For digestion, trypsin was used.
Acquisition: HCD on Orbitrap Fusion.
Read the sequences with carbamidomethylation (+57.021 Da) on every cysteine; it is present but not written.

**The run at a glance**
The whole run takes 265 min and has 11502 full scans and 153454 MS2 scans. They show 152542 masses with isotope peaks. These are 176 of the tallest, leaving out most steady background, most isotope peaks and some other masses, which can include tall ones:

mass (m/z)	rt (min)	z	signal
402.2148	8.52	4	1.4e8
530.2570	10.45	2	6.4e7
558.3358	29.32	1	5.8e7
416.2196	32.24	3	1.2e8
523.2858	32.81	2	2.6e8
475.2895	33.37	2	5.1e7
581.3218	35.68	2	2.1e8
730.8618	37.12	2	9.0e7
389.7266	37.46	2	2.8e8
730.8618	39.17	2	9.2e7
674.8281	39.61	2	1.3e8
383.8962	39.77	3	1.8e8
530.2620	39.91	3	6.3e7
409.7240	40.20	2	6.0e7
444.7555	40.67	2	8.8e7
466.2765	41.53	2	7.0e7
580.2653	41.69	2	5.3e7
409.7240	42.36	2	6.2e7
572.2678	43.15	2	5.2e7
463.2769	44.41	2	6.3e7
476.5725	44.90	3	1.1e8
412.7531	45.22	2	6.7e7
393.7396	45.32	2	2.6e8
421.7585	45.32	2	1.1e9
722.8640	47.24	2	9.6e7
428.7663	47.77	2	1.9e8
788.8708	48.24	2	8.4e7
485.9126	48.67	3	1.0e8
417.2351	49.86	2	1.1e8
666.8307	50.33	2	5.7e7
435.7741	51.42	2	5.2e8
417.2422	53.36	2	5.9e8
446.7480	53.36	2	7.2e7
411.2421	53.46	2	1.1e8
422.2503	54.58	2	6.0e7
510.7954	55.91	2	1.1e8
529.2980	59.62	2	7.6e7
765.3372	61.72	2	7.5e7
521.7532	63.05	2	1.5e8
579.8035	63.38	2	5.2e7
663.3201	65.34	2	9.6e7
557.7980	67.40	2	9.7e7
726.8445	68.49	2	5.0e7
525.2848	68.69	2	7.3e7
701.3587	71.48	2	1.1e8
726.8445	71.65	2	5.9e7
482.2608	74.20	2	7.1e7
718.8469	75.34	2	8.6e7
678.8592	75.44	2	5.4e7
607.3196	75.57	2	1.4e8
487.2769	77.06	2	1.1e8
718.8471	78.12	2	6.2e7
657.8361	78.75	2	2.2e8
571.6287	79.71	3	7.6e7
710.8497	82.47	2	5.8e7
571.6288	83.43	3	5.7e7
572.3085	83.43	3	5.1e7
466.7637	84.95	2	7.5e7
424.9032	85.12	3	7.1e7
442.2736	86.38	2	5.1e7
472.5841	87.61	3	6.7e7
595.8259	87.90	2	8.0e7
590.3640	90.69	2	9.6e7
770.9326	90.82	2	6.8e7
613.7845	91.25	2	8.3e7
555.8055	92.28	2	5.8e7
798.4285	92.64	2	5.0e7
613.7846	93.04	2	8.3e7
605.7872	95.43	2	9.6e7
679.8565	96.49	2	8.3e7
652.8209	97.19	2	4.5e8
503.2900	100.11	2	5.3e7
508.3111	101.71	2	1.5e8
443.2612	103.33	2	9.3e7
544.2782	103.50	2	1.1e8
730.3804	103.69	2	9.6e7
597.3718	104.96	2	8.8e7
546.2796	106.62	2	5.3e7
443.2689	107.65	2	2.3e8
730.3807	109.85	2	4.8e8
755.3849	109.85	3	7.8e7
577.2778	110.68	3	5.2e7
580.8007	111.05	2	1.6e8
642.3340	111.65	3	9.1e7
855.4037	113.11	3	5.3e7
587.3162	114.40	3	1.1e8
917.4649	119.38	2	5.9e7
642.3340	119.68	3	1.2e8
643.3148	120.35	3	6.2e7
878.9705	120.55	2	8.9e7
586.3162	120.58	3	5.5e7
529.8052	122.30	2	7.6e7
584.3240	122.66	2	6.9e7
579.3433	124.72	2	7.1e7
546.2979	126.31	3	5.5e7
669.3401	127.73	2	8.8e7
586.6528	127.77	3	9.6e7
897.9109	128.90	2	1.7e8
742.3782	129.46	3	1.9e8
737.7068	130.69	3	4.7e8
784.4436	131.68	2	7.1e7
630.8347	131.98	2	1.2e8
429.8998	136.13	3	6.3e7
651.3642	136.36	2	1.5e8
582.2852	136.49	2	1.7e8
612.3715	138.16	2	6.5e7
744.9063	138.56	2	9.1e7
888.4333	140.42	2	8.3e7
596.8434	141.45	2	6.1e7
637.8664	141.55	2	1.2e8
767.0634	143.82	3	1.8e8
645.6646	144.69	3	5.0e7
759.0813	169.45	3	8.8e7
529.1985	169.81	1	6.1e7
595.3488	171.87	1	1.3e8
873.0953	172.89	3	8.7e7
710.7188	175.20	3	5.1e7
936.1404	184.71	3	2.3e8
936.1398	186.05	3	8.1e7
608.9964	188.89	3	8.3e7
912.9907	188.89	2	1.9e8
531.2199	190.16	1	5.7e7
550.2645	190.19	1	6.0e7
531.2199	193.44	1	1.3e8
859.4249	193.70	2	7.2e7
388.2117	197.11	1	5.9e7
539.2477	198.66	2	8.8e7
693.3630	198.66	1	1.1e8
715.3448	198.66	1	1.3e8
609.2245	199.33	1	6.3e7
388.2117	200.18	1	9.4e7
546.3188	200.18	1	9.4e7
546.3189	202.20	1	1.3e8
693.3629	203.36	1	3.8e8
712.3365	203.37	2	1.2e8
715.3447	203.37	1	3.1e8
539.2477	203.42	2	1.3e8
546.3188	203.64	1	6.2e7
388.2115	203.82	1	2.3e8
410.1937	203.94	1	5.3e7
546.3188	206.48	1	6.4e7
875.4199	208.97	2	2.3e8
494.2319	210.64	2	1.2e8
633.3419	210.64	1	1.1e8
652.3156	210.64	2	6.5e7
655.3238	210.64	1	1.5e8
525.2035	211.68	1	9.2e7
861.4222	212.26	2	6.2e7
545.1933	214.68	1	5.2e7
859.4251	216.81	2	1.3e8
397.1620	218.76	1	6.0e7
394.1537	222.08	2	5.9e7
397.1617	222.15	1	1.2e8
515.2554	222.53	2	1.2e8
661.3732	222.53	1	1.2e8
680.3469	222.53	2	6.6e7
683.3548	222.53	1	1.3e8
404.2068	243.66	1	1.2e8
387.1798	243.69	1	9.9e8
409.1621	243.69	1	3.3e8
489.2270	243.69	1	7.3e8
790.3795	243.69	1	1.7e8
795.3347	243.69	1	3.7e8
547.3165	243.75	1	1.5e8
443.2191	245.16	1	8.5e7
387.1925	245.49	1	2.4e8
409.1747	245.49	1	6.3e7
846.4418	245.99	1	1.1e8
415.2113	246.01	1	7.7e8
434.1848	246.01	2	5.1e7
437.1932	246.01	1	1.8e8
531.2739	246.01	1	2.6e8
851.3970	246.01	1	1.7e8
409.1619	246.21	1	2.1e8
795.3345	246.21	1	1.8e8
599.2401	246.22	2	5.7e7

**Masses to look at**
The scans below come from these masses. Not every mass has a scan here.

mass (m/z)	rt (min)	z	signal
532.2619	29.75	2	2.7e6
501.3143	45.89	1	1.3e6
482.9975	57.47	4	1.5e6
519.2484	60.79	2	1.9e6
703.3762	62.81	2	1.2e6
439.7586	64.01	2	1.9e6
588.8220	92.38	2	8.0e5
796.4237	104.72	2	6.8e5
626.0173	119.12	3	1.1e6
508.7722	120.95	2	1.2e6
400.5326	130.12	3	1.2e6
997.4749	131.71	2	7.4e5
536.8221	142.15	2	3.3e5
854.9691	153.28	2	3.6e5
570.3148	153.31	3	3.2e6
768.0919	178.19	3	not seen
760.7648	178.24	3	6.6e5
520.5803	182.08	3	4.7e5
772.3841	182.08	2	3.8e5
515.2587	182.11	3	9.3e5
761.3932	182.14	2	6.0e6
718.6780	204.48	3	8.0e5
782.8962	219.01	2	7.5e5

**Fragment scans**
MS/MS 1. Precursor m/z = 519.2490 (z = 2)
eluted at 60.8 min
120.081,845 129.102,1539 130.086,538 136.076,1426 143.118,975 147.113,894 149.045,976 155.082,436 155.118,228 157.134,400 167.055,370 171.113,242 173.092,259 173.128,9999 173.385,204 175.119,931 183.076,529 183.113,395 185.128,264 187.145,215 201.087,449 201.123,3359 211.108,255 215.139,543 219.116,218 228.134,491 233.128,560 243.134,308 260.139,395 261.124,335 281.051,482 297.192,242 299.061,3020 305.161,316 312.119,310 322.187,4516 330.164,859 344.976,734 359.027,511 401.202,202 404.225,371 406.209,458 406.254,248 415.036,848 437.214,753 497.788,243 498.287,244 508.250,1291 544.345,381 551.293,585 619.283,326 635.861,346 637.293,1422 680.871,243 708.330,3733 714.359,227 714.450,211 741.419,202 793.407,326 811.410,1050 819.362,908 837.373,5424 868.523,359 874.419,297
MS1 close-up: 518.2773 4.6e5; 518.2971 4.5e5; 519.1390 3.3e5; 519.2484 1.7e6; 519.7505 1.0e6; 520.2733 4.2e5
Ion assignments: 175.119: y_1, 322.187: y_2, 437.214: y_3, 508.250: y_4, 637.293: y_5, 708.330: y_6, 837.373: y_7, 201.123: b_2, 330.164: b_3, 401.202: b_4, 305.161: y_2-NH3, 619.283: y_5-H2O, 819.362: y_7-H2O, 183.113: b_2-H2O, 173.128: a_2, 173.092: internal-EA-CO, 183.076: internal-EA-H2O, 201.087: internal-EA, 215.139: internal-LE-CO, 243.134: internal-LE, 120.081: imm F
Sequences that fit:
1) SLEAEADFR 0.99

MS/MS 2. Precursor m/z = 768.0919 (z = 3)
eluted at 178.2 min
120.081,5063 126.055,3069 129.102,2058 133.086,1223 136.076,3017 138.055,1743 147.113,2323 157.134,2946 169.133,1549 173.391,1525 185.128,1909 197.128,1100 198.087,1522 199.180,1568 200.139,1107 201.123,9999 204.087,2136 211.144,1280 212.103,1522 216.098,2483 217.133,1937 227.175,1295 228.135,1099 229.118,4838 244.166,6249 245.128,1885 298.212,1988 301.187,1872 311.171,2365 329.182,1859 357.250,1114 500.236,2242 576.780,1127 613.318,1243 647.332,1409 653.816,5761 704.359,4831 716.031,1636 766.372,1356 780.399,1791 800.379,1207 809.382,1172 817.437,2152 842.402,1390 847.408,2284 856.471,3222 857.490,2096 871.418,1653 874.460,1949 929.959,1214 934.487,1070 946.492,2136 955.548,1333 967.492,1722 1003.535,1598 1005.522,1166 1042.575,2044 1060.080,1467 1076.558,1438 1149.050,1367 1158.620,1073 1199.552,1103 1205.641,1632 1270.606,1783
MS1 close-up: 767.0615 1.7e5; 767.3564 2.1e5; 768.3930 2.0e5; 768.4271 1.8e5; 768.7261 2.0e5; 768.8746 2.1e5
Ion assignments: 147.113: y_1, 647.332: y_7, 704.359: y_8, 817.437: y_9, 946.492: y_19++, 185.128: b_2, 298.212: b_3, 129.102: y_1-H2O, 1158.620: b_11-H2O, 157.134: a_2
Sequences that fit:
1) AILLTAQELNSPVILGVSEGAGK + a sodium ion in place of a proton (+21.982 Da) (site open) 0.40

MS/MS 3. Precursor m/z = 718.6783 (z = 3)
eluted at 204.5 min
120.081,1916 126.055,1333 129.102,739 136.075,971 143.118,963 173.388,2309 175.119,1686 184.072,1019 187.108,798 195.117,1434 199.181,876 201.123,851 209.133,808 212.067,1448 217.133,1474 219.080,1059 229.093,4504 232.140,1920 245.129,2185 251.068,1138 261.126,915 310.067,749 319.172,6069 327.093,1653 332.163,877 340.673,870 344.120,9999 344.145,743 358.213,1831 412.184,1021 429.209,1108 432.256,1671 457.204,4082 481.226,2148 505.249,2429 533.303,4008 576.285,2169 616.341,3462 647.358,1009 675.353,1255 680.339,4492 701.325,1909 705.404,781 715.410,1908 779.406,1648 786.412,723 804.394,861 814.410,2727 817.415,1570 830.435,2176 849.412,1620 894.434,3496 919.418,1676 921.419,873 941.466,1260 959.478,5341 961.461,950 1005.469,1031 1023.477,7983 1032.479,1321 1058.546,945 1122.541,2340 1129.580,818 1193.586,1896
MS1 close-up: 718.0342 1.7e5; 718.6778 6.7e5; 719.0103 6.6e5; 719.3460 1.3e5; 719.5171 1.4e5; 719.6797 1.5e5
Ion assignments: no ion series assigned
Sequences that fit: none found

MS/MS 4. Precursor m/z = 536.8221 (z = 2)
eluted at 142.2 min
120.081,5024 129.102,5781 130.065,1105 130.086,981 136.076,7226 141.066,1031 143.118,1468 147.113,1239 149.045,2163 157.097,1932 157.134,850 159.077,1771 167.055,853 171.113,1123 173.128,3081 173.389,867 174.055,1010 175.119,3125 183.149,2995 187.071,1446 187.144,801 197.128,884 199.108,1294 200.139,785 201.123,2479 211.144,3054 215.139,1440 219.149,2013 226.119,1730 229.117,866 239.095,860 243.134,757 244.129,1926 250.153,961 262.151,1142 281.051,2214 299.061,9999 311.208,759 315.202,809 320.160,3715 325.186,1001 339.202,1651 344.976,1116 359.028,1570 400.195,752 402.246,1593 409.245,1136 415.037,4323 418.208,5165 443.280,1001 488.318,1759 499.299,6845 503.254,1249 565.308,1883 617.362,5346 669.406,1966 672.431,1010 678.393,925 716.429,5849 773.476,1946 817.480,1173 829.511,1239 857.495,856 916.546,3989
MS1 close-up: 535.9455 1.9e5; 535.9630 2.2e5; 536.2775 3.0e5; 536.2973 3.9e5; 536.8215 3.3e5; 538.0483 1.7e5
Ion assignments: 175.119: y_1, 262.151: y_2, 488.318: y_4, 617.362: y_5, 716.429: y_6, 829.511: y_7, 916.546: y_8, 157.097: b_2, 244.129: b_3, 226.119: b_3-H2O, 339.202: b_4-H2O, 129.102: a_2
Sequences that fit:
1) GVSLVEILSR 0.99

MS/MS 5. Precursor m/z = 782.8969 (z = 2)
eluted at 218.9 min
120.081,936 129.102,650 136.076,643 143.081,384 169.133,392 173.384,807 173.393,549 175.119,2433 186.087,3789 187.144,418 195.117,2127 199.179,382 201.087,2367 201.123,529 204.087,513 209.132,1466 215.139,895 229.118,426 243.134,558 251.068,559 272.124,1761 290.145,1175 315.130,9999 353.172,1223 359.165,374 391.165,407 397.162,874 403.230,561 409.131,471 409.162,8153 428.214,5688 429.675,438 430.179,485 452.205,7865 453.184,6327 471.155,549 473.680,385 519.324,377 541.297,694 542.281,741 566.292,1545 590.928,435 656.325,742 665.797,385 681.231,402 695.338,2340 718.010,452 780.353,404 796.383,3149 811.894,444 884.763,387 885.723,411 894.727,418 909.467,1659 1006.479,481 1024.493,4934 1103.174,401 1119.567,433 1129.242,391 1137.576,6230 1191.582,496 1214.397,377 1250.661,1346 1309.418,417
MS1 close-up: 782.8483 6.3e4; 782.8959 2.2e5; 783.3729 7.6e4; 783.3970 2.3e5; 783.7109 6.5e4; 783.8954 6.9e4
Ion assignments: 175.119: y_1, 290.145: y_2, 403.230: y_3, 566.292: y_4, 695.338: y_5, 796.383: y_6, 909.467: y_7, 1024.493: y_8, 1137.576: y_9, 1250.661: y_10, 186.087: b_2, 315.130: b_3, 428.214: b_4, 541.297: b_5, 656.325: b_6, 1006.479: y_8-H2O, 1119.567: y_9-H2O, 187.144: internal-LT-CO, 201.087: internal-AE, 201.123: internal-LD-CO, 215.139: internal-LT, 229.118: internal-LD, 243.134: internal-EI, 136.076: imm Y
Sequences that fit:
1) (+43.01)-AAEILDLTEYLDR 0.85

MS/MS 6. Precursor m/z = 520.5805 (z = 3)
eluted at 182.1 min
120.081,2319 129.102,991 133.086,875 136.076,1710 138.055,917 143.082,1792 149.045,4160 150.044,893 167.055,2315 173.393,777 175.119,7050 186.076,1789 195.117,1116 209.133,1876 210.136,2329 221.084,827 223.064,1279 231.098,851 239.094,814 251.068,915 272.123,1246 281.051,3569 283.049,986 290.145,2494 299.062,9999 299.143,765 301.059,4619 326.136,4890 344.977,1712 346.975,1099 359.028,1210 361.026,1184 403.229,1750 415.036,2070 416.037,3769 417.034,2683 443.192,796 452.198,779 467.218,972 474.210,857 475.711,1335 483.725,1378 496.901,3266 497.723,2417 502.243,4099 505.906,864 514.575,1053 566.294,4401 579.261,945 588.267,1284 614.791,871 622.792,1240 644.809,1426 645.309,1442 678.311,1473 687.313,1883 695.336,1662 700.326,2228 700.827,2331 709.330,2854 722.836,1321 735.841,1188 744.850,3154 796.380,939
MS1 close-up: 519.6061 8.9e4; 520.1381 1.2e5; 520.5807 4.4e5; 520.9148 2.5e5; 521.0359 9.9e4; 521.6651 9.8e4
Against scan 5, this peptide measures about 5.06 Da lighter. Recurring here: scan 5's y_1, y_2, y_3, y_4, y_5 and y_6.
Ion assignments: 175.119: y_1, 290.145: y_2, 403.229: y_3, 566.294: y_4, 695.336: y_5, 796.380: y_6, 588.267: y_9++, 644.809: y_10++, 709.330: y_11++, 744.850: y_12++, 496.901: y_12+++, 143.082: b_2, 272.123: b_3, 678.311: y_5-NH3, 579.261: y_9-H2O++, 700.326: y_11-H2O++, 735.841: y_12-H2O++, 514.575: precursor-H2O+++, 136.076: imm Y, 645.309: y_10++ isotope, 700.827: y_11-H2O++ isotope
Sequences that fit:
1) AAEILDLTEYLDR with a calcium ion in place of two protons (+37.947 Da) (unlocalised) 0.90

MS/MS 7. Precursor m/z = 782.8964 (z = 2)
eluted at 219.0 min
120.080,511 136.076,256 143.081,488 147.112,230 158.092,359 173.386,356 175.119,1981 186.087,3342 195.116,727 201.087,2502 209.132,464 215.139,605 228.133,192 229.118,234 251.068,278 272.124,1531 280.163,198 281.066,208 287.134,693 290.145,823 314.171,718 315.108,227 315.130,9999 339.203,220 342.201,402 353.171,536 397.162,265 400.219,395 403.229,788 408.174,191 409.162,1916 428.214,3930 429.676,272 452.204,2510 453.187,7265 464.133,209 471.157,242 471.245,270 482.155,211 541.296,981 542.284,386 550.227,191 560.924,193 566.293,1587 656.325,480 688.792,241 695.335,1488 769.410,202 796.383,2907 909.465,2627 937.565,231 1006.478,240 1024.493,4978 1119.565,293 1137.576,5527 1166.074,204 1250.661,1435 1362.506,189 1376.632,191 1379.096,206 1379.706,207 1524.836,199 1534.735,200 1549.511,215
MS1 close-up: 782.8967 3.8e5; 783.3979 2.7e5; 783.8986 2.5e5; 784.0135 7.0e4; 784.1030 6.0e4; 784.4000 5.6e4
The same precursor as scan 5 and at about the same time. Shared peaks include scan 5's y_3, y_4, y_5, y_6, y_7, y_8, y_9 and y_10.
Ion assignments: 175.119: y_1, 290.145: y_2, 403.229: y_3, 566.293: y_4, 695.335: y_5, 796.383: y_6, 909.465: y_7, 1024.493: y_8, 1137.576: y_9, 1250.661: y_10, 1379.706: y_11, 186.087: b_2, 315.130: b_3, 428.214: b_4, 541.296: b_5, 656.325: b_6, 769.410: b_7, 1006.478: y_8-H2O, 1119.565: y_9-H2O, 158.092: a_2, 287.134: a_3, 400.219: a_4, 201.087: internal-AE, 215.139: internal-LT, 229.118: internal-LD, 314.171: internal-AEI, 342.201: internal-ILD, 471.245: internal-EILD, 136.076: imm Y
Sequences that fit:
1) (+43.01)-AAEILDLTEYLDR 0.90

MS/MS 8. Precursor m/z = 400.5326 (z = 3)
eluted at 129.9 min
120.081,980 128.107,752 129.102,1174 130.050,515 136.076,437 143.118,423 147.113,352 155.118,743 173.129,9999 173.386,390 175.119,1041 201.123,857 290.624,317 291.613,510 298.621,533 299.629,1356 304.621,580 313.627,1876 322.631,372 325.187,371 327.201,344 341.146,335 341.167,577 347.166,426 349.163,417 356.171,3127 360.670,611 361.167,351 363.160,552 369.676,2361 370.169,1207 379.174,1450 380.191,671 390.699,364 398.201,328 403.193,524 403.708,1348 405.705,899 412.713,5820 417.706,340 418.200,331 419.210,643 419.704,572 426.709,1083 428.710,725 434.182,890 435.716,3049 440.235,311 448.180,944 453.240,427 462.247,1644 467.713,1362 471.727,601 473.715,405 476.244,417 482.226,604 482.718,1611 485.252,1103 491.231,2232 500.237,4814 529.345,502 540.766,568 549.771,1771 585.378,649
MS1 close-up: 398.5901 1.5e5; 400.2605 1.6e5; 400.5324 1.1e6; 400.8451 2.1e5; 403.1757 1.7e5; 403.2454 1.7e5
Ion assignments: no ion series assigned
Sequences that fit: no peptide assigned

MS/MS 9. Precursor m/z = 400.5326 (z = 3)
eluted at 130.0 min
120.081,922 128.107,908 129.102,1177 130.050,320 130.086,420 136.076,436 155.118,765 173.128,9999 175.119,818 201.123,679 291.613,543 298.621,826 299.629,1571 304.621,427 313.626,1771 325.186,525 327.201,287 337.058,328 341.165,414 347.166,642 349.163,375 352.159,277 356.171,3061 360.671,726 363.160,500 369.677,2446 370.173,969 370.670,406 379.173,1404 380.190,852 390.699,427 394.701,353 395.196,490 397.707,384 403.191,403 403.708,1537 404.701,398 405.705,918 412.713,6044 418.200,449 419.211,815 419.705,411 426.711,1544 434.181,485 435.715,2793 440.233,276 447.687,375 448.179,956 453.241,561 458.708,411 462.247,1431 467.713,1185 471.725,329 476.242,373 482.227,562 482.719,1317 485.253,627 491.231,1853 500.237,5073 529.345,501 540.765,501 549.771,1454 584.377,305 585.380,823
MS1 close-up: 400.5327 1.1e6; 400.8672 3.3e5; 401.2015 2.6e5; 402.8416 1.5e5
Ion assignments: no ion series assigned
Sequences that fit: unassigned

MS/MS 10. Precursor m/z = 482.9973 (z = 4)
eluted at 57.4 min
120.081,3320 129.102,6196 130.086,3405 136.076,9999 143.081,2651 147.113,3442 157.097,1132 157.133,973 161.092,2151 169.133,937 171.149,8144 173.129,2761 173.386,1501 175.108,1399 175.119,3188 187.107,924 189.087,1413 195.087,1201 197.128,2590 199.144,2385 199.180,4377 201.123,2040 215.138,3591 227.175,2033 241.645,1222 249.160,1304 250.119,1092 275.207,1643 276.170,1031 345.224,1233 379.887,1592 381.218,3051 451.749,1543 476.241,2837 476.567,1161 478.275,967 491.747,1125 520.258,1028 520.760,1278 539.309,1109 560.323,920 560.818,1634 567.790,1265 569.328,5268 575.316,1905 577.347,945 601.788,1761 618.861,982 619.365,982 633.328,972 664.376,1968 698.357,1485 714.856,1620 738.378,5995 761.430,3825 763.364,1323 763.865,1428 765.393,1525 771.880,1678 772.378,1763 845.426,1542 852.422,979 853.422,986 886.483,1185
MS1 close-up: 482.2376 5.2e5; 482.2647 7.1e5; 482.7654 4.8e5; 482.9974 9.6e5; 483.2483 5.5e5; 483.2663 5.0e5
Ion assignments: 147.113: y_1, 275.207: y_2, 886.483: y_7, 633.328: y_10++, 714.856: y_11++, 771.880: y_12++, 199.144: b_2, 129.102: y_1-H2O, 130.086: y_1-NH3, 567.790: y_9-NH3++, 763.364: y_12-NH3++, 171.149: a_2, 120.081: imm F, 136.076: imm Y, 763.865: y_12-NH3++ isotope, 772.378: y_12++ isotope
Sequences that fit:
1) VVSTNYNQHAM(+15.99)VFFKK 0.90

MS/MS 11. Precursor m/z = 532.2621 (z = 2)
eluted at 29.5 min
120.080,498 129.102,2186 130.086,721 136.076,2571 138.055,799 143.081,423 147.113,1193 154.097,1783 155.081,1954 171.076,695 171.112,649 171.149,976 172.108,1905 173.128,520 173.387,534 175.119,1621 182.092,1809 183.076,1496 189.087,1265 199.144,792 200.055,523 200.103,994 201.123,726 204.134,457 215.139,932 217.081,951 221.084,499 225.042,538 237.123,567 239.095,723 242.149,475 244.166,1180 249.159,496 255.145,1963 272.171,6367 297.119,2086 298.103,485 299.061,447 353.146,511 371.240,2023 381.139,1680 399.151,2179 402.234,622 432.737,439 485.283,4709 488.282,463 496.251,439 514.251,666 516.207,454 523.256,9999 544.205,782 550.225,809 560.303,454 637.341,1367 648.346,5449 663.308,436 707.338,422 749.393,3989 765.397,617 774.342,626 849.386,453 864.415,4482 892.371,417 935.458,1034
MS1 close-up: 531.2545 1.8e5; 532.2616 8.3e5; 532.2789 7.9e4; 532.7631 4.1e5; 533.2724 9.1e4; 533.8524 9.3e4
Ion assignments: 175.119: y_1, 272.171: y_2, 371.240: y_3, 485.283: y_4, 648.346: y_5, 749.393: y_6, 864.415: y_7, 935.458: y_8, 200.103: b_2, 255.145: y_2-NH3, 182.092: b_2-H2O, 183.076: b_2-NH3, 297.119: b_3-H2O, 298.103: b_3-NH3, 399.151: b_4-NH3, 774.342: b_7-H2O, 172.108: a_2, 523.256: precursor-H2O++, 189.087: internal-DT-CO, 217.081: internal-DT, 136.076: imm Y
Sequences that fit:
1) QADTYNVPR 0.99

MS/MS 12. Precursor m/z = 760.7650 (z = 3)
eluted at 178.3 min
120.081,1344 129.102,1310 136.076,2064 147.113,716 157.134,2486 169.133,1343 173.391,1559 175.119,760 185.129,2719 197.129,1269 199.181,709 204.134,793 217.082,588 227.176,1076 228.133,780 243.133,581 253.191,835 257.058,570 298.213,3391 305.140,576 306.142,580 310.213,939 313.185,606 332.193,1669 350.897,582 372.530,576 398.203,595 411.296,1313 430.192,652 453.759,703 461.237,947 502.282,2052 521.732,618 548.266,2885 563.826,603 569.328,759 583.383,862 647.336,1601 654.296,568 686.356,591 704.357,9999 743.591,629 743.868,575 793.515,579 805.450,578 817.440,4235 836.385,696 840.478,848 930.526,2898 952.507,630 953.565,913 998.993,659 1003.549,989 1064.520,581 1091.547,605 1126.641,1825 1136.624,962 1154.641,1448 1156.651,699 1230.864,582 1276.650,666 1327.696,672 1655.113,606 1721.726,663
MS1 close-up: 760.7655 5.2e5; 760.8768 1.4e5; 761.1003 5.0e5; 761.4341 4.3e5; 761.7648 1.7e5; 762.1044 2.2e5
Ion assignments: 147.113: y_1, 204.134: y_2, 332.193: y_4, 461.237: y_5, 548.266: y_6, 647.336: y_7, 704.357: y_8, 817.440: y_9, 930.526: y_10, 1126.641: y_12, 563.826: y_12++, 185.129: b_2, 298.213: b_3, 411.296: b_4, 583.383: b_6, 840.478: b_8, 953.565: b_9, 1154.641: b_11, 129.102: y_1-H2O, 1136.624: b_11-H2O, 157.134: a_2, 169.133: internal-PV-CO, 197.129: internal-PV, 199.181: internal-IL-CO, 217.082: internal-SE, 227.176: internal-IL, 228.133: internal-LN, 243.133: internal-EL, 310.213: internal-PVI, 398.203: internal-NSPV, 430.192: internal-TAQE
Sequences that fit:
1) AILLTAQELNSPVILGVSEGAGK 0.99

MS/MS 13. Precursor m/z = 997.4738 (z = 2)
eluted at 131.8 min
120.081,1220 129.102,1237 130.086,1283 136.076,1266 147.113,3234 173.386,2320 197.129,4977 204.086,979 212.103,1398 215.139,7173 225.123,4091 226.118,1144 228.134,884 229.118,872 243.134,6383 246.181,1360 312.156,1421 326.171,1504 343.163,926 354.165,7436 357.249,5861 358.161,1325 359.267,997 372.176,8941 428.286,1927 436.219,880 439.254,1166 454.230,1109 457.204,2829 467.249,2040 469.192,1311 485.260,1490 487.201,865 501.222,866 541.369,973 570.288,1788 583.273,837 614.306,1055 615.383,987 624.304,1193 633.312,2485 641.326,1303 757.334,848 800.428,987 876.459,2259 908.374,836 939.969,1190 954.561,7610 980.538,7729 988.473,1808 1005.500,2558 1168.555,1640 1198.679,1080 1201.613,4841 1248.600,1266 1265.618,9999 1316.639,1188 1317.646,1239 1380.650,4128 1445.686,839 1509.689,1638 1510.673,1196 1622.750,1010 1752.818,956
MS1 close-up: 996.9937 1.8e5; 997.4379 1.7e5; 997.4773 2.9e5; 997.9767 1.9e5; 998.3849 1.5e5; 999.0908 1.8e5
Ion assignments: 147.113: y_1, 246.181: y_2, 359.267: y_3, 615.383: y_6, 876.459: y_8, 1005.500: y_9, 1168.555: y_10, 1265.618: y_11, 633.312: y_11++, 1380.650: y_12, 1509.689: y_13, 243.134: b_2, 372.176: b_3, 485.260: b_4, 614.306: b_5, 129.102: y_1-H2O, 130.086: y_1-NH3, 1201.613: y_11-CH4SO, 1248.600: y_11-NH3, 624.304: y_11-H2O++, 1316.639: y_12-CH4SO, 1445.686: y_13-CH4SO, 225.123: b_2-H2O, 354.165: b_3-H2O, 467.249: b_4-H2O, 215.139: a_2, 988.473: precursor-H2O++, 358.161: internal-LED, 487.201: internal-ELED, 136.076: imm Y, 1317.646: y_12-CH4SO isotope
Sequences that fit:
1) EIELEDPYENM(+15.99)GAQLVK 0.99

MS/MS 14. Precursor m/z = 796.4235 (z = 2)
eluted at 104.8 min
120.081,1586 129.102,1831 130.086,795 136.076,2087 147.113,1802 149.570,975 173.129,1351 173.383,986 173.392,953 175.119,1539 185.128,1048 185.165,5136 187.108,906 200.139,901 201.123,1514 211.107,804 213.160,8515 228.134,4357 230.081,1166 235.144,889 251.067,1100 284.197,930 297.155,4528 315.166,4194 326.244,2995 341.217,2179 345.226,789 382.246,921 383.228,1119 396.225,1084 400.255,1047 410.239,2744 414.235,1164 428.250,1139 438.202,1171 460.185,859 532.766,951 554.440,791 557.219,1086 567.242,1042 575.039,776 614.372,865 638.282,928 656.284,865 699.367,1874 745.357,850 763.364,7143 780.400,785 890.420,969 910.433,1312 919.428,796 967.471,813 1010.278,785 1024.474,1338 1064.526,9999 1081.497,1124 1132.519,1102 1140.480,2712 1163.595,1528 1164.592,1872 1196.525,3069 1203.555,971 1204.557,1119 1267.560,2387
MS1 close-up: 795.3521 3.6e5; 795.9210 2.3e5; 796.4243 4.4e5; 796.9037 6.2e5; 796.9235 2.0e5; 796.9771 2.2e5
Ion assignments: 147.113: y_1, 967.471: y_9, 1064.526: y_10, 532.766: y_10++, 1163.595: y_11, 228.134: b_2, 315.166: b_3, 428.250: b_4, 129.102: y_1-H2O, 130.086: y_1-NH3, 211.107: b_2-NH3, 297.155: b_3-H2O, 410.239: b_4-H2O, 1164.592: b_12-H2O, 200.139: a_2, 400.255: a_4, 414.235: internal-NSIV, 557.219: internal-PEGSAD, 136.076: imm Y
Sequences that fit:
1) LNSIVPEGSADVYVK selected as M+1 0.90

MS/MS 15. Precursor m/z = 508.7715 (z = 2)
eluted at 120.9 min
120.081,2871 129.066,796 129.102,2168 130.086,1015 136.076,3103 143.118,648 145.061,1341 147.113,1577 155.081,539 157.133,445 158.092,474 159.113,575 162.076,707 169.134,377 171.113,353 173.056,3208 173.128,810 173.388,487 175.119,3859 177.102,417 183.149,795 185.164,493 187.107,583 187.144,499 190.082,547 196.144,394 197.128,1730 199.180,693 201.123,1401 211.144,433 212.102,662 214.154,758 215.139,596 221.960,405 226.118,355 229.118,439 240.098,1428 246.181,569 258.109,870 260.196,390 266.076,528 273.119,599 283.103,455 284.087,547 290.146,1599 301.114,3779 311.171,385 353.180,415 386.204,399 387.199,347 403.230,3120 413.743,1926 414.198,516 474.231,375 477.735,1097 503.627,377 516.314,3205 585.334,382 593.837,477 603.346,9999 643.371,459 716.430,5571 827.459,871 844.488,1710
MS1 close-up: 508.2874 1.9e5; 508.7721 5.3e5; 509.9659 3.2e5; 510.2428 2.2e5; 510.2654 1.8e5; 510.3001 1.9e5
Ion assignments: 175.119: y_1, 290.146: y_2, 403.230: y_3, 516.314: y_4, 603.346: y_5, 716.430: y_6, 844.488: y_7, 173.056: b_1, 301.114: b_2, 414.198: b_3, 158.092: y_1-NH3, 585.334: y_5-H2O, 827.459: y_7-NH3, 413.743: y_7-H2O++, 283.103: b_2-H2O, 284.087: b_2-NH3, 145.061: a_1, 273.119: a_2, 386.204: a_3, 173.128: internal-LS-CO, 201.123: internal-LS, 229.118: internal-LD
Sequences that fit:
1) (+43.01)-EQLSLLDR 0.90

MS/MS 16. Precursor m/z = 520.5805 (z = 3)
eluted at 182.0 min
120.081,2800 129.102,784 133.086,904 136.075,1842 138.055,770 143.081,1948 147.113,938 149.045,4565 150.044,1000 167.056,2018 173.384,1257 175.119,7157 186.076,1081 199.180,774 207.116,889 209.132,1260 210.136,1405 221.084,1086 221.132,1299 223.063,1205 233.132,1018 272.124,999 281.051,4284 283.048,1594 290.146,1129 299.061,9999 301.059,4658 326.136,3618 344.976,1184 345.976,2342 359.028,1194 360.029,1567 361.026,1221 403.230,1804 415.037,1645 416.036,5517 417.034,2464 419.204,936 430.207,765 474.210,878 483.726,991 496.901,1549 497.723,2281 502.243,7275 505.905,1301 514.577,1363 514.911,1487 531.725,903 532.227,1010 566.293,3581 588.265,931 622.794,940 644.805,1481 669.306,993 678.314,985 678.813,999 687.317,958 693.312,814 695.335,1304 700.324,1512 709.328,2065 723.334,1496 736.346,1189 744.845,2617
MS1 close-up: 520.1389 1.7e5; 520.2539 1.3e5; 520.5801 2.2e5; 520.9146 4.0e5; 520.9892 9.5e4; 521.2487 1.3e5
The same precursor as scan 6 and at about the same time. Shared peaks include that scan's y_3, y_4, y_5, y_9++, y_10++, y_11++, y_12++ and y_12+++.
Ion assignments: 175.119: y_1, 290.146: y_2, 403.230: y_3, 566.293: y_4, 695.335: y_5, 531.725: y_8++, 588.265: y_9++, 644.805: y_10++, 430.207: y_10+++, 709.328: y_11++, 744.845: y_12++, 496.901: y_12+++, 143.081: b_2, 272.124: b_3, 678.314: y_5-NH3, 700.324: y_11-H2O++, 514.577: precursor-H2O+++, 136.075: imm Y, 514.911: precursor-H2O+++ isotope, 532.227: y_8++ isotope
Sequences that fit:
1) AAEILDLTEYLDR and a calcium ion in place of two protons (+37.947 Da), position not fixed by the fragments 0.90

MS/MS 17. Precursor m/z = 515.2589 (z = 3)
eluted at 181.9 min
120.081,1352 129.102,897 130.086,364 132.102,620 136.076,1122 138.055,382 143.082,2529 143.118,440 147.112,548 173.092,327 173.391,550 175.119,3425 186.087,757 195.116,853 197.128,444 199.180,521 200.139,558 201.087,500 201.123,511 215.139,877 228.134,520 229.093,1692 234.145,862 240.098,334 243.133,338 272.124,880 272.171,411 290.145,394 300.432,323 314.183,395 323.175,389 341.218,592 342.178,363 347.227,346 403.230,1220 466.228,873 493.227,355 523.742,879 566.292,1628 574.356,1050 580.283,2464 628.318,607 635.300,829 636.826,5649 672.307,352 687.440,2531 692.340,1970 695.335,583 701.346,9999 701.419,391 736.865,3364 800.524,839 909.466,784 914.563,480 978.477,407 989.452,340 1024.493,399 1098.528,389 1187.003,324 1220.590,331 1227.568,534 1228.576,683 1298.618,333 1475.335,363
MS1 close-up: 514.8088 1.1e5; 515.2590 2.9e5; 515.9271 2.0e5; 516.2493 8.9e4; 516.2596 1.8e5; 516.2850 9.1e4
Against scan 6, the neutral mass is about 15.96 Da lighter. Shared peaks include scan 6's b_2, b_3, y_1, y_2, y_3, y_4 and y_5. Moved by the same mass, divided by the ion's charge: that scan's y_9++ to 580.283, y_10++ to 636.826, y_11++ to 701.346, y_12++ to 736.865.
Ion assignments: 175.119: y_1, 290.145: y_2, 403.230: y_3, 566.292: y_4, 695.335: y_5, 909.466: y_7, 523.742: y_8++, 580.283: y_9++, 636.826: y_10++, 701.346: y_11++, 736.865: y_12++, 143.082: b_2, 272.124: b_3, 635.300: b_6, 978.477: b_9, 628.318: y_10-NH3++, 692.340: y_11-H2O++, 173.092: internal-AE-CO, 197.128: internal-LT-H2O, 201.087: internal-AE, 215.139: internal-LT, 243.133: internal-EI, 493.227: internal-EILD(+21.98), 136.076: imm Y
Sequences that fit:
1) AAEILDLTEYLDR plus a sodium ion in place of a proton (+21.982 Da), site not determined 0.90

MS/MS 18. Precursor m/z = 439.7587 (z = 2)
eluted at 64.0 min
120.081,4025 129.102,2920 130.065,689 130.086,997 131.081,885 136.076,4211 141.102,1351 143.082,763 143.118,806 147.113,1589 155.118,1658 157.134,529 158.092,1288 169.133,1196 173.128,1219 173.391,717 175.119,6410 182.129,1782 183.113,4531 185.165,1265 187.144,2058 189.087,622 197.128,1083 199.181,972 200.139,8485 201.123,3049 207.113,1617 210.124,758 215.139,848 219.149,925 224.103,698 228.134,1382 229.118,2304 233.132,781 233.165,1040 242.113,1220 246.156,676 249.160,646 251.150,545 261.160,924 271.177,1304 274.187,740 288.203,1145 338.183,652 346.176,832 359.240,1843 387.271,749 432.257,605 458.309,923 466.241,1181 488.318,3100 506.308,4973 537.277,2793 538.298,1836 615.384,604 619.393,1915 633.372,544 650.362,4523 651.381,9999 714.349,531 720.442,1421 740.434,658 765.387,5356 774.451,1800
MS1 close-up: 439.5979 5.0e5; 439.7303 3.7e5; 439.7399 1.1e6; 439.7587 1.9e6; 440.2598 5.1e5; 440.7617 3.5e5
Ion assignments: 175.119: y_1, 246.156: y_2, 359.240: y_3, 506.308: y_4, 619.393: y_5, 720.442: y_6, 158.092: y_1-NH3, 242.113: b_3-H2O, 131.081: a_2, 120.081: imm F
Sequences that fit:
1) ASTLFLAR 0.95

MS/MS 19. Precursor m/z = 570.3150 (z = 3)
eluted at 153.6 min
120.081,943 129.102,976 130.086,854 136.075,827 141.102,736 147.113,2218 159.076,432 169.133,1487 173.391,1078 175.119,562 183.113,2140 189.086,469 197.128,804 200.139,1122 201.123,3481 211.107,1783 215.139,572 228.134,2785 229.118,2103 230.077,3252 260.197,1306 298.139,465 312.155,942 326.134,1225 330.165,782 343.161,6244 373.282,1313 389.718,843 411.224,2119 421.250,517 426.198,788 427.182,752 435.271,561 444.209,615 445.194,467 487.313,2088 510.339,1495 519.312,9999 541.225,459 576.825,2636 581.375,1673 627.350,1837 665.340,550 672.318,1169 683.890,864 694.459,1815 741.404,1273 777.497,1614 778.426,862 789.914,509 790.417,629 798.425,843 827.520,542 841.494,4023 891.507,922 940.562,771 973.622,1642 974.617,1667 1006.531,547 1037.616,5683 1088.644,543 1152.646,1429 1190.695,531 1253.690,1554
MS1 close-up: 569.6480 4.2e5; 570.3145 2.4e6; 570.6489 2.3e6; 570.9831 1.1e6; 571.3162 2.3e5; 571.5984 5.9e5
Ion assignments: 147.113: y_1, 260.197: y_2, 373.282: y_3, 510.339: y_4, 581.375: y_5, 694.459: y_6, 841.494: y_7, 421.250: y_7++, 940.562: y_8, 1037.616: y_9, 519.312: y_9++, 1152.646: y_10, 576.825: y_10++, 1253.690: y_11, 627.350: y_11++, 683.890: y_12++, 741.404: y_13++, 798.425: y_14++, 228.134: b_2, 343.161: b_3, 672.318: b_6, 129.102: y_1-H2O, 130.086: y_1-NH3, 777.497: y_7-CH4SO, 973.622: y_9-CH4SO, 487.313: y_9-CH4SO++, 1088.644: y_10-CH4SO, 789.914: y_14-NH3++, 211.107: b_2-NH3, 326.134: b_3-NH3, 200.139: a_2, 169.133: internal-PV-CO, 197.128: internal-PV, 201.123: internal-DL-CO, 215.139: internal-LT, 229.118: internal-DL, 230.077: internal-ND, 312.155: internal-DPV, 330.165: internal-DLT, 435.271: internal-LAHL, 444.209: internal-NDLT, 445.194: internal-DLTD, 665.340: internal-PVM(+15.99)LAH, 790.417: y_14-NH3++ isotope, 974.617: y_9-CH4SO isotope
Sequences that fit:
1) INDLTDPVM(+15.99)LAHLLK 0.99

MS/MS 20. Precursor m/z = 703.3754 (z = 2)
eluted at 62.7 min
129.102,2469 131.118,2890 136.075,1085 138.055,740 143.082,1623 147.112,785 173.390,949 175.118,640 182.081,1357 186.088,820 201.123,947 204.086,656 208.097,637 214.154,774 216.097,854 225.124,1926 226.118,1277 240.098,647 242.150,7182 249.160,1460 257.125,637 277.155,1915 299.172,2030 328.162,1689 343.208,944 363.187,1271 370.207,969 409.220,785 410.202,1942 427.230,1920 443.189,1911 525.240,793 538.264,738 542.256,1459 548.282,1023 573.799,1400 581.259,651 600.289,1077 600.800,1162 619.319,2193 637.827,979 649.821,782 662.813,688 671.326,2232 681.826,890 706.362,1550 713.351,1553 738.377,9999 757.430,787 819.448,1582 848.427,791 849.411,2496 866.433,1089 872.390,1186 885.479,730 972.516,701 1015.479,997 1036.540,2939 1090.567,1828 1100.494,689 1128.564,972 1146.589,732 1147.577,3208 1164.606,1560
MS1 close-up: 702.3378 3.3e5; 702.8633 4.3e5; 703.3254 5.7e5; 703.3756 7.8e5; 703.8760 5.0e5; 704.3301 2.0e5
Ion assignments: 328.162: y_3, 443.189: y_4, 542.256: y_5, 738.377: y_7, 866.433: y_8, 1036.540: y_10, 1164.606: y_11, 242.150: b_2, 370.207: b_3, 427.230: b_4, 848.427: y_8-H2O, 849.411: y_8-NH3, 1146.589: y_11-H2O, 1147.577: y_11-NH3, 573.799: y_11-H2O++, 637.827: y_12-H2O++, 225.124: b_2-NH3, 409.220: b_4-H2O, 410.202: b_4-NH3, 214.154: a_2, 186.088: internal-QG, 226.118: internal-QP, 257.125: internal-QQ, 299.172: internal-QGL, 548.282: internal-PVVDH, 619.319: internal-PVVDHA
Sequences that fit:
1) LQQGLQPVVDHAT 0.99

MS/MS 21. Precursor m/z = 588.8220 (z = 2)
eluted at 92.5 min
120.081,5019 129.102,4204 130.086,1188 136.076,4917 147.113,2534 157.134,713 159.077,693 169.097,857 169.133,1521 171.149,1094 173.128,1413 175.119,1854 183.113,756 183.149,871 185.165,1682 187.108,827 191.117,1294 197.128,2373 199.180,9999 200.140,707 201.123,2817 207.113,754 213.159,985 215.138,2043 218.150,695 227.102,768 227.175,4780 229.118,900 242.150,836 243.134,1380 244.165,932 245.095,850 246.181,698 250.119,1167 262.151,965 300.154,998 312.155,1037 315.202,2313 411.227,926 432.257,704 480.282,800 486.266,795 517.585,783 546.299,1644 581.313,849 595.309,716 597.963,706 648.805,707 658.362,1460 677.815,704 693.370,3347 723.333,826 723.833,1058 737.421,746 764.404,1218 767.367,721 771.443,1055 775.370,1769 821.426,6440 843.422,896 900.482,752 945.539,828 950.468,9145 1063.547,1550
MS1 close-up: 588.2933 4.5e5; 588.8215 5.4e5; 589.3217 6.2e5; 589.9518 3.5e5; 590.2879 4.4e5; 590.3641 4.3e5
Ion assignments: 175.119: y_1, 262.151: y_2, 432.257: y_4, 546.299: y_5, 693.370: y_6, 764.404: y_7, 821.426: y_8, 950.468: y_9, 1063.547: y_10, 227.175: b_2, 199.180: a_2, 169.097: internal-VS-H2O, 187.108: internal-VS, 215.138: internal-LE-CO, 243.134: internal-LE, 300.154: internal-LEG, 120.081: imm F
Sequences that fit:
1) ILEGAFNAVSR 0.99

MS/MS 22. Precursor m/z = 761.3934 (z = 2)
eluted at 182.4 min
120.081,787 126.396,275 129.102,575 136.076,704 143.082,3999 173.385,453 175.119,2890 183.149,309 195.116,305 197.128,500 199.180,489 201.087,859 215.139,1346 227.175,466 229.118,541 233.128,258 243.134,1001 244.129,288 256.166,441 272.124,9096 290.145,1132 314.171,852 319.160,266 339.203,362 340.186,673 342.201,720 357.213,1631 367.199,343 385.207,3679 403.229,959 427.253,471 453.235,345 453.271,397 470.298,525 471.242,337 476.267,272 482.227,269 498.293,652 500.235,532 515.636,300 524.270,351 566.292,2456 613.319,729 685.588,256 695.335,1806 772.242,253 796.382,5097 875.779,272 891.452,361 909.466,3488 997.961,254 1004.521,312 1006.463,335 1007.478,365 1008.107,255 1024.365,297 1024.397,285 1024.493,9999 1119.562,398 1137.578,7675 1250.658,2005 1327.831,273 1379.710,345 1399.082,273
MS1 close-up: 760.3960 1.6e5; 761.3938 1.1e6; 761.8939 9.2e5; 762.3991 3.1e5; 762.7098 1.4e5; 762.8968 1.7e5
Against scan 17, this peptide measures about 21.98 Da lighter. Recurring here: that scan's b_2, b_3, y_1, y_2, y_3, y_4, y_5 and y_7. Moved by the same mass: that scan's b_6 to 613.319.
Ion assignments: 175.119: y_1, 290.145: y_2, 403.229: y_3, 566.292: y_4, 695.335: y_5, 796.382: y_6, 909.466: y_7, 1024.493: y_8, 1137.578: y_9, 1250.658: y_10, 1379.710: y_11, 143.082: b_2, 272.124: b_3, 385.207: b_4, 498.293: b_5, 613.319: b_6, 1119.562: b_10, 891.452: y_7-H2O, 367.199: b_4-H2O, 244.129: a_3, 357.213: a_4, 470.298: a_5, 197.128: internal-LT-H2O, 199.180: internal-IL-CO, 201.087: internal-AE, 215.139: internal-LT, 227.175: internal-IL, 229.118: internal-LD, 243.134: internal-EI, 314.171: internal-AEI, 342.201: internal-ILD, 427.253: internal-AEIL, 471.242: internal-EILD, 136.076: imm Y
Sequences that fit:
1) AAEILDLTEYLDR 0.99

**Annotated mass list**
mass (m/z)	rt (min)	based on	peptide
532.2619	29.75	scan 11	QADTYNVPR
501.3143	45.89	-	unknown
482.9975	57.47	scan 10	VVSTNYNQHAM(+15.99)VFFKK
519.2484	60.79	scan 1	SLEAEADFR
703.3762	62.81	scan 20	LQQGLQPVVDHAT
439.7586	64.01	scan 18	ASTLFLAR
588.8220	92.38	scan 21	ILEGAFNAVSR
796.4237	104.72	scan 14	LNSIVPEGSADVYVK selected as M+1
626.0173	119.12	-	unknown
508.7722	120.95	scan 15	(+43.01)-EQLSLLDR
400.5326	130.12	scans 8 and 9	unknown
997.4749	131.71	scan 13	EIELEDPYENM(+15.99)GAQLVK
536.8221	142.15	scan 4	GVSLVEILSR
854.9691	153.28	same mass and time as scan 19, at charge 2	INDLTDPVM(+15.99)LAHLLK
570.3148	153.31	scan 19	INDLTDPVM(+15.99)LAHLLK
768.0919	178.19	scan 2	AILLTAQELNSPVILGVSEGAGK and a sodium ion in place of a proton (+21.982 Da), position not fixed by the fragments (only a guess)
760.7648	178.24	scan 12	AILLTAQELNSPVILGVSEGAGK
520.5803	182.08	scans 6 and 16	AAEILDLTEYLDR with a calcium ion in place of two protons (+37.947 Da); the site is not settled
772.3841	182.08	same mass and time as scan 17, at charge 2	AAEILDLTEYLDR, carrying a sodium ion in place of a proton (+21.982 Da) at an undetermined site
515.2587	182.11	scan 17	AAEILDLTEYLDR with a sodium ion in place of a proton (+21.982 Da); the site is not settled
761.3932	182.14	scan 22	AAEILDLTEYLDR
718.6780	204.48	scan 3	unknown
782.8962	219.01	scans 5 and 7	(+43.01)-AAEILDLTEYLDR